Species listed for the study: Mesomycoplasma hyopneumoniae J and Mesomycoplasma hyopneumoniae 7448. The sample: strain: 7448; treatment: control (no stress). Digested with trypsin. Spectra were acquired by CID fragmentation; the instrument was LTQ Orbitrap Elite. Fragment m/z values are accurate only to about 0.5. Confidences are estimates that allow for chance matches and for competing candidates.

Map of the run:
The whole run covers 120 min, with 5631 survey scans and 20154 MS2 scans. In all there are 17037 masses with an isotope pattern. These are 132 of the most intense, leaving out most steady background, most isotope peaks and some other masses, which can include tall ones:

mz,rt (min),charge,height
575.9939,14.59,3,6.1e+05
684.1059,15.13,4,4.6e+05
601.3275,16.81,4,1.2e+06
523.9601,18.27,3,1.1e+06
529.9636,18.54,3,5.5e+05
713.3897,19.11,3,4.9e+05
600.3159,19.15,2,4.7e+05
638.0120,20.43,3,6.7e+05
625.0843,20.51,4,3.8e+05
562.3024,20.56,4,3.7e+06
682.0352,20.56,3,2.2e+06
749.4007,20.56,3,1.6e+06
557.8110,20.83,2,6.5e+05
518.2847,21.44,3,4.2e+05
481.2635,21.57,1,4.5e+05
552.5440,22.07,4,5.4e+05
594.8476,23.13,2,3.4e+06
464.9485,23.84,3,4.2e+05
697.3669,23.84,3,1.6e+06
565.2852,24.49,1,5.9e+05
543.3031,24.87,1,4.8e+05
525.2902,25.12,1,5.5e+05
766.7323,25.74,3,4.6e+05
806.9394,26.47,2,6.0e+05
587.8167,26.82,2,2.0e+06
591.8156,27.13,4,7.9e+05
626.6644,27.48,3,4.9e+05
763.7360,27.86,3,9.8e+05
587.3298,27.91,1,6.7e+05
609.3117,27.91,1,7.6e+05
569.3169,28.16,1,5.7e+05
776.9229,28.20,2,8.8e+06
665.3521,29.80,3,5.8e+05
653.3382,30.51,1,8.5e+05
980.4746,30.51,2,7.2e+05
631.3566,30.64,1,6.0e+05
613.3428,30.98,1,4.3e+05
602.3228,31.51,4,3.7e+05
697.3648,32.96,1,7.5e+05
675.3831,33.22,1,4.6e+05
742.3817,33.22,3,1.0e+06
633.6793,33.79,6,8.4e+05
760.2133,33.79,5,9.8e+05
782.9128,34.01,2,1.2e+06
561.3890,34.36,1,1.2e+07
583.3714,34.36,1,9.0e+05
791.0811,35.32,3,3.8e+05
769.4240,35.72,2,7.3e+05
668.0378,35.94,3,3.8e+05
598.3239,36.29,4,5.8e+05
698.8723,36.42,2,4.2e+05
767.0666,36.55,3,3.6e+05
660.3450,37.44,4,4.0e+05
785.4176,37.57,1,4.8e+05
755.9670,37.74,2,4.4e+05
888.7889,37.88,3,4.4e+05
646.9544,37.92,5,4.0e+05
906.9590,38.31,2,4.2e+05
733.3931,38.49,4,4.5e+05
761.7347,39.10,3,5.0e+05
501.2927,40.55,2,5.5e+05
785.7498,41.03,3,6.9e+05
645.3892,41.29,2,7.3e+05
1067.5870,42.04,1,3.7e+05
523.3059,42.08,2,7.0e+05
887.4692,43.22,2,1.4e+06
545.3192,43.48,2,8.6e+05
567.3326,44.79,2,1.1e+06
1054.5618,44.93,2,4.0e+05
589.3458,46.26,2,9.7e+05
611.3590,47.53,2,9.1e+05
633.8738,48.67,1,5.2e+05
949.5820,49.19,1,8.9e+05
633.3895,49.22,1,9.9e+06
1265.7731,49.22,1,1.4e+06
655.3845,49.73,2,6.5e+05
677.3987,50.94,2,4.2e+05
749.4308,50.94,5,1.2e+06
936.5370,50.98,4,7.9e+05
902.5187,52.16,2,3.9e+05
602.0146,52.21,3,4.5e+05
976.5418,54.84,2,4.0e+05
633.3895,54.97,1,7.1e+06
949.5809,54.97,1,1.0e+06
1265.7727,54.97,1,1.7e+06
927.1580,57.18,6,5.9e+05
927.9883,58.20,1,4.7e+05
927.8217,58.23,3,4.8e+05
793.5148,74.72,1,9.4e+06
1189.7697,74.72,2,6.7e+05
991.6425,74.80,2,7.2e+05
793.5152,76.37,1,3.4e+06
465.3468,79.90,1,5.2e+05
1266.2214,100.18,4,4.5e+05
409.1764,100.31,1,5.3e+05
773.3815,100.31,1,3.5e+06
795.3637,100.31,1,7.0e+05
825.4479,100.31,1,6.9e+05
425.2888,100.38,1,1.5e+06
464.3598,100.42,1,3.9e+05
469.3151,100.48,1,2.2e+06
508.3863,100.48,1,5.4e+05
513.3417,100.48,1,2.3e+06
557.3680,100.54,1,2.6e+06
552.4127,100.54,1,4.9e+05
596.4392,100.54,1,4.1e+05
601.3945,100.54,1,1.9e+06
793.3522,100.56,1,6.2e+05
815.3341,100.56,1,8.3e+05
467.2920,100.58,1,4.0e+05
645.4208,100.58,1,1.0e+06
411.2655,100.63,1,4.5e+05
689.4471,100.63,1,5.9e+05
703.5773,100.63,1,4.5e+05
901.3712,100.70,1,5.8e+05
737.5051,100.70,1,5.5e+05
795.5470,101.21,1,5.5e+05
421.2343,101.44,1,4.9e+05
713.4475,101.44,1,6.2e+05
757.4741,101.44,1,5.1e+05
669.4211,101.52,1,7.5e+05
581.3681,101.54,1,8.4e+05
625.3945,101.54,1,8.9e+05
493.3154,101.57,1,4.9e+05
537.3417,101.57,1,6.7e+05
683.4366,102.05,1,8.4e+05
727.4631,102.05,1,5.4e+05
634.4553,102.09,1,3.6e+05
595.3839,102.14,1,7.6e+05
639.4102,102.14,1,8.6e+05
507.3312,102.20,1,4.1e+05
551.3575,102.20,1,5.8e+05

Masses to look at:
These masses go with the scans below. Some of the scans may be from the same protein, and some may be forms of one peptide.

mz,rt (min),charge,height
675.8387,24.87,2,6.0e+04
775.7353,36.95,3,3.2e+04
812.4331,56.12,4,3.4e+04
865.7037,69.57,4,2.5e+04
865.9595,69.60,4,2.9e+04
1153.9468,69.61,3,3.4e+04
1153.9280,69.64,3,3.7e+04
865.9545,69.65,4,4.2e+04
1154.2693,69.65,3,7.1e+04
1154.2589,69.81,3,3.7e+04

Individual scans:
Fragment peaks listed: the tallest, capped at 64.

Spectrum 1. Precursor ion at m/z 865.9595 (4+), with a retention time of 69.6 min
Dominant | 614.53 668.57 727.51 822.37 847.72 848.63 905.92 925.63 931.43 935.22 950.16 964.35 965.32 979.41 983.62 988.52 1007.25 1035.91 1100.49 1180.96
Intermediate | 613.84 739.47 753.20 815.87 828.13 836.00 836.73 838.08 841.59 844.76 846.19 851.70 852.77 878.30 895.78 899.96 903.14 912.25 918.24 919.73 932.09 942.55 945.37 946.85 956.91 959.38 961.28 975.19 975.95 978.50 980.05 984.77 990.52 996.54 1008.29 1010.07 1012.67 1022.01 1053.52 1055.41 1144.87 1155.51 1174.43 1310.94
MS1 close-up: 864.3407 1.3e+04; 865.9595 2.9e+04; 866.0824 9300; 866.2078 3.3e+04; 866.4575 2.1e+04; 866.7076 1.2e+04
ID: LALAEAVADYDEEIFN[Deamidated]NLLEEKEILPEQLK
Certainty: tentative, 60%
Other candidates: LALAEAVADYDEEIFNN[Deamidated]LLEEKEILPEQLK, speculative, 20%; LALAEAVADYDEEIFNNLLEEKEILPEQLK isolated at M+1, speculative, 15%
From: Elongation factor G (fusA, Q4A8T7)
Annotation, assuming the first: {"614.53": "y5", "668.57": "b7", "727.51": "y6", "739.47": "b8", "848.63": "y14^2", "905.92": "y15^2", "979.41": "y16^2"}

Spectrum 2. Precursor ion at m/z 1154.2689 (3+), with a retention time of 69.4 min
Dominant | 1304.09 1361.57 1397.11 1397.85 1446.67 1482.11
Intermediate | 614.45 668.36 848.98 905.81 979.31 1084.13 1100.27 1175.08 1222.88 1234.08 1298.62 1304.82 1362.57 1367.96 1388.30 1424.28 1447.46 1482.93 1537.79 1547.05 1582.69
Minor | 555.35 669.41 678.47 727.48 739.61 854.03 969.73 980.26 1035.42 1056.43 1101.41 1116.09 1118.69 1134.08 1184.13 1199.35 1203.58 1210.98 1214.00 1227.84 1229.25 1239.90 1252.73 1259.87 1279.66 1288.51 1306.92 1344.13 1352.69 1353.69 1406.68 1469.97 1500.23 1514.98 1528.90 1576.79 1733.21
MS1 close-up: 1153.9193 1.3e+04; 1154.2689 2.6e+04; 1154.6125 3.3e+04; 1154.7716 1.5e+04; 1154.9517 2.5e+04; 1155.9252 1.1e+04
ID: LALAEAVADYDEEIFNN[Deamidated]LLEEKEILPEQLK
Certainty: tentative, 55%
Other candidates: LALAEAVADYDEEIFN[Deamidated]NLLEEKEILPEQLK, speculative, 25%
From: Elongation factor G (fusA, Q4A8T7), if the peptide is right
Annotation, assuming the first: {"614.45": "y5", "668.36": "b7", "669.41": "b7 iso1", "678.47": "y11^2", "727.48": "y6", "739.61": "b8", "848.98": "y14^2", "969.73": "y8", "979.31": "y16^2", "1222.88": "y20^2", "1304.09": "y21^2", "1361.57": "y22^2", "1367.96": "b24^2", "1397.11": "y23^2", "1424.28": "b25^2", "1446.67": "y24^2", "1482.11": "y25^2", "1547.05": "y26^2", "1582.69": "y27^2"}

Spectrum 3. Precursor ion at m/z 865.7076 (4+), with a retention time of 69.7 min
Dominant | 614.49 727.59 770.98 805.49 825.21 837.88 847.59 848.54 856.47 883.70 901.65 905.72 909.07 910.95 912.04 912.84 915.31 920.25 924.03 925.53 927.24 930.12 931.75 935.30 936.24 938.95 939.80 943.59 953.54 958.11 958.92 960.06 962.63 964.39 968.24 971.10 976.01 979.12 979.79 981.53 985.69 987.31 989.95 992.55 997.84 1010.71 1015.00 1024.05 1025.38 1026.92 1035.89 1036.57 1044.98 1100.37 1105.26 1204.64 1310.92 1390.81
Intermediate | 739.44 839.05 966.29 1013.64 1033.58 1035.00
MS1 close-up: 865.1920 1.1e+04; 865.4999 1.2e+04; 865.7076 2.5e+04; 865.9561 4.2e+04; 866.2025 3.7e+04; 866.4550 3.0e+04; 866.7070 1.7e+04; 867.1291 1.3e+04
ID: LALAEAVADYDEEIFNNLLEEKEILPEQLK
Certainty: good, 90%
Other candidates: none in contention
From: Elongation factor G (fusA, Q4A8T7)
Annotation: {"614.49": "y5", "727.59": "y6", "739.44": "b8", "905.72": "y15^2", "939.80": "b17^2", "979.12": "y16^2", "1035.89": "y17^2", "1100.37": "y18^2", "1310.92": "b23^2", "1390.81": "b13"}

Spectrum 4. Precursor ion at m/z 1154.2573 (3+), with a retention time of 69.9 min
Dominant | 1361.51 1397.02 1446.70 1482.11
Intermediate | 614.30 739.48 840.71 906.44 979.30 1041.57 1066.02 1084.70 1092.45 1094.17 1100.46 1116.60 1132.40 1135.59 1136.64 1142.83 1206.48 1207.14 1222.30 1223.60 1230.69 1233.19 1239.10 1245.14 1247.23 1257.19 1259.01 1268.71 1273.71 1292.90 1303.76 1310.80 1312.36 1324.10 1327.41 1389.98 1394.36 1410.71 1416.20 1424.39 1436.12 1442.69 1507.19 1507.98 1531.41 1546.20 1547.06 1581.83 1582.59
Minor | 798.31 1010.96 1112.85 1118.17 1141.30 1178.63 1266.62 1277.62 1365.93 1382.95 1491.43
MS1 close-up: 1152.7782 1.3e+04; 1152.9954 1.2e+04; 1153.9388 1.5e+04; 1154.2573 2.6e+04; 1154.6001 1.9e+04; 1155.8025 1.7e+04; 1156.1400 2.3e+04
Relative to scan 3, this peptide measures about 0.95 Da heavier. Recurring here: scan 3's b8, y5, y16^2 and y18^2.
ID: LALAEAVADYDEEIFNN[Deamidated]LLEEKEILPEQLK
Certainty: tentative, 50%
Other candidates: LALAEAVADYDEEIFN[Deamidated]NLLEEKEILPEQLK, tentative, 40%
From: Elongation factor G (fusA, Q4A8T7)
Annotation, assuming the first: {"614.30": "y5", "739.48": "b8", "906.44": "y15^2", "979.30": "y16^2", "1100.46": "y18^2", "1118.17": "b20^2", "1132.40": "b11", "1361.51": "y22^2", "1397.02": "y23^2", "1424.39": "b25^2", "1446.70": "y24^2", "1482.11": "y25^2", "1547.06": "y26^2", "1581.83": "y13"}

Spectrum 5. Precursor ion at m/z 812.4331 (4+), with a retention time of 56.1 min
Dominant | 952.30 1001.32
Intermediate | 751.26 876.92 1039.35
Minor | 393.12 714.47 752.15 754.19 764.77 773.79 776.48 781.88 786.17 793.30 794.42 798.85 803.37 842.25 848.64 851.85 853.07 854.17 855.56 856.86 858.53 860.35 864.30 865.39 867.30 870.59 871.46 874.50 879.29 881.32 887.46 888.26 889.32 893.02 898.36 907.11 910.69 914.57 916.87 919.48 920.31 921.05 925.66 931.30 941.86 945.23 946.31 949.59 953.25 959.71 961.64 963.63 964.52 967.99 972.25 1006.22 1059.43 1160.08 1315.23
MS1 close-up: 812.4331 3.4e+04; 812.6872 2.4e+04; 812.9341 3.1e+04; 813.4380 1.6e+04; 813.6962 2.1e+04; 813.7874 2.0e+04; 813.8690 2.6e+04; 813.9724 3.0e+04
ID: MNFPEPVISQSLEPFSKAEIEKLATALQK isolated at M+1
Certainty: speculative, 30%
Other candidates: MNFPEPVISQ[Deamidated]SLEPFSKAEIEKLATALQK, speculative, 20%; MN[Deamidated]FPEPVISQSLEPFSKAEIEKLATALQK, speculative, 10%; MNFPEPVISQSLEPFSKAEIEKLATALQ[Deamidated]K, speculative, 5%
From: Elongation factor G (fusA, Q4A8T7), if the peptide is right
Annotation, assuming the first: {"393.12": "b3", "876.92": "y24^3", "887.46": "y16^2", "919.48": "y25^3", "952.30": "y17^2", "1001.32": "y9 or y27^3"}

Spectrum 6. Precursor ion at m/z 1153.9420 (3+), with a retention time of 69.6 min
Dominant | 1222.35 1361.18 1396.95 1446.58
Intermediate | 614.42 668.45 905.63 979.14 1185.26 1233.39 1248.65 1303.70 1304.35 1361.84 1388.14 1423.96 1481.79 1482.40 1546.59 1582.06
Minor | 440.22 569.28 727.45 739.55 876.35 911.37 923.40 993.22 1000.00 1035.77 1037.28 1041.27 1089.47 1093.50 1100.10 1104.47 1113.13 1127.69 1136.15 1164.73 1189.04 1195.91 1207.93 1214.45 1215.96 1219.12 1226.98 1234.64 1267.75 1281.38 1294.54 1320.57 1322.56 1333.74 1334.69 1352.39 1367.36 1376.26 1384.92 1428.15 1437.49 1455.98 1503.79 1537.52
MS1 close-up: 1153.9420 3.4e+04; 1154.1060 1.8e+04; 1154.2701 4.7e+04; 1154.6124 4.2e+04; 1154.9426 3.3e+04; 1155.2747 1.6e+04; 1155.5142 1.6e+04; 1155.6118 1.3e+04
The same neutral mass as scan 3, in a different charge state and at about the same time. The peaks in common include scan 3's b8, y5, y6, y15^2, y16^2, y17^2 and y18^2.
ID: LALAEAVADYDEEIFNNLLEEKEILPEQLK
Certainty: firm, 99%
Other candidates: none in contention
From: Elongation factor G (fusA, Q4A8T7)
Annotation: {"569.28": "b6", "614.42": "y5", "668.45": "b7", "727.45": "y6", "739.55": "b8", "905.63": "y15^2", "979.14": "y16^2", "1035.77": "y17^2", "1100.10": "y18^2", "1164.73": "y19^2", "1222.35": "y20^2", "1303.70": "y21^2", "1361.18": "y22^2", "1367.36": "b24^2", "1396.95": "y23^2", "1423.96": "b25^2", "1446.58": "y24^2", "1481.79": "y25^2", "1503.79": "b14", "1546.59": "y26^2", "1582.06": "y13 or y27^2"}

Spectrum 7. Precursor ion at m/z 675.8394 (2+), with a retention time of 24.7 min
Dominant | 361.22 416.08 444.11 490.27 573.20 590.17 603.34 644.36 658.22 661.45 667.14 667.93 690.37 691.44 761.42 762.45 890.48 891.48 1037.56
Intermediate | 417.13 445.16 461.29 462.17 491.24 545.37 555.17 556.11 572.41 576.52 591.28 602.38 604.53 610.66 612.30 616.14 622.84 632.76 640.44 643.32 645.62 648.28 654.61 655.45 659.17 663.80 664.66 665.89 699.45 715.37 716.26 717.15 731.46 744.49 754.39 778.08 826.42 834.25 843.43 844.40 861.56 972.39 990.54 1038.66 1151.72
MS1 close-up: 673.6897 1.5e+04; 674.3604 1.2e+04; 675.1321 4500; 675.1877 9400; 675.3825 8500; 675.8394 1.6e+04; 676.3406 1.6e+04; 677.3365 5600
ID: AGANFEASIESVR
Certainty: firm, 99%
Other candidates: none in contention
From: Elongation factor G (fusA, Q4A8T7)
Annotation: {"361.22": "y3", "444.11": "b5-NH3", "445.16": "b5-NH3 iso1", "461.29": "b5", "490.27": "y4", "491.24": "y4 iso1", "573.20": "b6-NH3", "576.52": "y10^2", "590.17": "b6", "591.28": "b6 iso1", "603.34": "y5", "604.53": "y5 iso1", "612.30": "y11^2", "640.44": "y12^2", "643.32": "b7-H2O", "644.36": "b7-NH3", "667.14": "p-H2O^2", "690.37": "y6", "691.44": "y6 iso1", "744.49": "y7-NH3", "761.42": "y7", "762.45": "y7 iso1", "843.43": "b9-H2O", "861.56": "b9", "890.48": "y8", "891.48": "y8 iso1", "972.39": "b10-H2O", "990.54": "b10", "1037.56": "y9", "1038.66": "y9 iso1", "1151.72": "y10"}

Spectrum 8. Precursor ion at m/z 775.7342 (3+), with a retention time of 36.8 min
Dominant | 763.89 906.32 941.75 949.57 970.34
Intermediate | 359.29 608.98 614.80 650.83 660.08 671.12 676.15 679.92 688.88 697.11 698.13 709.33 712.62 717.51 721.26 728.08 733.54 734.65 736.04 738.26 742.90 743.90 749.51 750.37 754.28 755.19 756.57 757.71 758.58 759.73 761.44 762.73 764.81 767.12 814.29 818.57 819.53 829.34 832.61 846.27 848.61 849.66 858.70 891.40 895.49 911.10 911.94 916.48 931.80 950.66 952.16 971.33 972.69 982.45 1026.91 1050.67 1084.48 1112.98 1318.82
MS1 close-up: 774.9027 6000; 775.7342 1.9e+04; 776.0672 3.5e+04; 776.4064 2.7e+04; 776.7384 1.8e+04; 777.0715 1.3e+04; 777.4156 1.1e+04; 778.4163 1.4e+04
ID: TGDIGAFVGLKDTTTGDSLISEK
Certainty: firm, 99%
Other candidates: none in contention
From: Elongation factor G (fusA, Q4A8T7)
Annotation: {"359.29": "a4", "679.92": "b14-H2O^2", "698.13": "y13^2", "754.28": "y14^2", "761.44": "b8", "818.57": "b9", "832.61": "y16^2", "848.61": "y8", "849.66": "y8 iso1", "906.32": "y17^2", "941.75": "y18^2", "949.57": "y9", "950.66": "y9 iso1", "970.34": "y19^2", "982.45": "b20^2", "1026.91": "y20^2", "1050.67": "y10", "1084.48": "y21^2"}

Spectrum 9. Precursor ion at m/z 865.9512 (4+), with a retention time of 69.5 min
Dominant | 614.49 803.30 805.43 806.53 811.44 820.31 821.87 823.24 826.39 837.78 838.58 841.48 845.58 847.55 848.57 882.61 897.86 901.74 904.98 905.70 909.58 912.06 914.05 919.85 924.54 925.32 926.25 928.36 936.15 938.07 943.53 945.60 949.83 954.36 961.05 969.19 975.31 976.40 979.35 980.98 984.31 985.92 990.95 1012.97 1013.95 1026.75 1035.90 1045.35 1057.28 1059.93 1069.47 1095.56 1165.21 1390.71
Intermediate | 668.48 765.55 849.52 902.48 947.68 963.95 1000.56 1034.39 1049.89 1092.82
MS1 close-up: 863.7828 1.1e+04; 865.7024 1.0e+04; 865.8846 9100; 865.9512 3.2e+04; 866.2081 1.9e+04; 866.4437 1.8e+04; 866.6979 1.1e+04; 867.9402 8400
ID: LALAEAVADYDEEIFN[Deamidated]NLLEEKEILPEQLK
Certainty: speculative, 35%
Other candidates: LALAEAVADYDEEIFNNLLEEKEILPEQLK isolated at M+1, speculative, 20%; LALAEAVADYDEEIFNN[Deamidated]LLEEKEILPEQLK, speculative, 10%; LALAEAVADYDEEIFNNLLEEKEILPEQ[Deamidated]LK, speculative, 5%
From: Elongation factor G (fusA, Q4A8T7), if the peptide is right
Annotation, assuming the first: {"614.49": "y5", "668.48": "b7", "826.39": "b15^2", "979.35": "y16^2", "1165.21": "y19^2", "1390.71": "b13"}

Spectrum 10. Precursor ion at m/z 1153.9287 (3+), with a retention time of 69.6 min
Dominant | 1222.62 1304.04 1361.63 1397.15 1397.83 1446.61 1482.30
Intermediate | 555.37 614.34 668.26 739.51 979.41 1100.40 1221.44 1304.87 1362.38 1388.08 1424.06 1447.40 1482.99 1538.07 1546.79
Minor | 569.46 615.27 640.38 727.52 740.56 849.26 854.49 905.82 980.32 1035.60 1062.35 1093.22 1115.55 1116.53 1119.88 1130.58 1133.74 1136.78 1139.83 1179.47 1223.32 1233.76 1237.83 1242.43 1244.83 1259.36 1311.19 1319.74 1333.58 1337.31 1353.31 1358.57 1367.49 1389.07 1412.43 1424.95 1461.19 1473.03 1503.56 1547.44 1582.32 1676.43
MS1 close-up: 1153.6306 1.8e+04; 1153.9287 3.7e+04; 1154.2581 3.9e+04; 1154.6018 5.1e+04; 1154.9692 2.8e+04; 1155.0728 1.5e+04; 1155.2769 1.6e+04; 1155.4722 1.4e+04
The same neutral mass as scan 3, in a different charge state and at about the same time. Shared peaks include scan 3's b8, y5, y6, y15^2, y16^2, y17^2 and y18^2.
ID: LALAEAVADYDEEIFNNLLEEKEILPEQLK
Certainty: good, 90%
Other candidates: none in contention
From: Elongation factor G (fusA, Q4A8T7)
Annotation: {"569.46": "b6", "614.34": "y5", "615.27": "y5 iso1", "727.52": "y6", "739.51": "b8", "740.56": "b8 iso1", "854.49": "b9", "905.82": "y15^2", "979.41": "y16^2", "1035.60": "y17^2", "1100.40": "y18^2", "1222.62": "y20^2", "1304.04": "y21^2", "1361.63": "y22^2", "1367.49": "b24^2", "1397.15": "y23^2", "1424.06": "b25^2", "1446.61": "y24^2"}

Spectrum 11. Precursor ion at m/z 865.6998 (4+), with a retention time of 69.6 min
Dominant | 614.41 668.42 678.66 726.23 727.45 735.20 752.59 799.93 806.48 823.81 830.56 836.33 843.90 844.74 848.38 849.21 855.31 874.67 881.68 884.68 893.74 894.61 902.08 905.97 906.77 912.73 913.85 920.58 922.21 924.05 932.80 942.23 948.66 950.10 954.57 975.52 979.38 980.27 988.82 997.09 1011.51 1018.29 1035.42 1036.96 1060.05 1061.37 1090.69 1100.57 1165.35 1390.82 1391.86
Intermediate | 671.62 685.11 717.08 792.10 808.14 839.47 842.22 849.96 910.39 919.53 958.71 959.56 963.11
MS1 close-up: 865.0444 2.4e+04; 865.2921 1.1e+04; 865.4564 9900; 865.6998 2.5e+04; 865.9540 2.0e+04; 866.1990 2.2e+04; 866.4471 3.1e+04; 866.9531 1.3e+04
The same neutral mass as scan 10, in a different charge state and at about the same time. Recurring here: that scan's y5, y6, y15^2, y16^2, y17^2 and y18^2.
ID: LALAEAVADYDEEIFNNLLEEKEILPEQLK
Certainty: good, 90%
Other candidates: none in contention
From: Elongation factor G (fusA, Q4A8T7)
Annotation: {"614.41": "y5", "668.42": "b7", "727.45": "y6", "905.97": "y15^2", "979.38": "y16^2", "1035.42": "y17^2", "1100.57": "y18^2", "1390.82": "b13"}

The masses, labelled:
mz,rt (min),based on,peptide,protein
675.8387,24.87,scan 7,AGANFEASIESVR,fusA
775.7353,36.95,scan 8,TGDIGAFVGLKDTTTGDSLISEK,fusA
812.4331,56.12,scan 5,MNFPEPVISQSLEPFSKAEIEKLATALQK isolated at M+1 (only a guess),"fusA, if the peptide is right"
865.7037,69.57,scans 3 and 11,LALAEAVADYDEEIFNNLLEEKEILPEQLK,fusA
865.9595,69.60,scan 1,LALAEAVADYDEEIFN[Deamidated]NLLEEKEILPEQLK (modification uncertain),fusA
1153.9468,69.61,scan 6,LALAEAVADYDEEIFNNLLEEKEILPEQLK,fusA
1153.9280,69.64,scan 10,LALAEAVADYDEEIFNNLLEEKEILPEQLK,fusA
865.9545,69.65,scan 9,LALAEAVADYDEEIFN[Deamidated]NLLEEKEILPEQLK (only a guess),"fusA, if the peptide is right"
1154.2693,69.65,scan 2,LALAEAVADYDEEIFNN[Deamidated]LLEEKEILPEQLK (uncertain),"fusA, if the peptide is right"
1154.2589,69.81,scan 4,LALAEAVADYDEEIFNN[Deamidated]LLEEKEILPEQLK (site uncertain),fusA

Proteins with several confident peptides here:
- Scans 1, 3, 4, 6, 7, 8, 10 and 11: 3 peptides of Elongation factor G (fusA, Q4A8T7). These scans cover residues 140-152, 212-241 and 368-390 of its 694 residues. Scans 2, 5 and 9 may belong here too.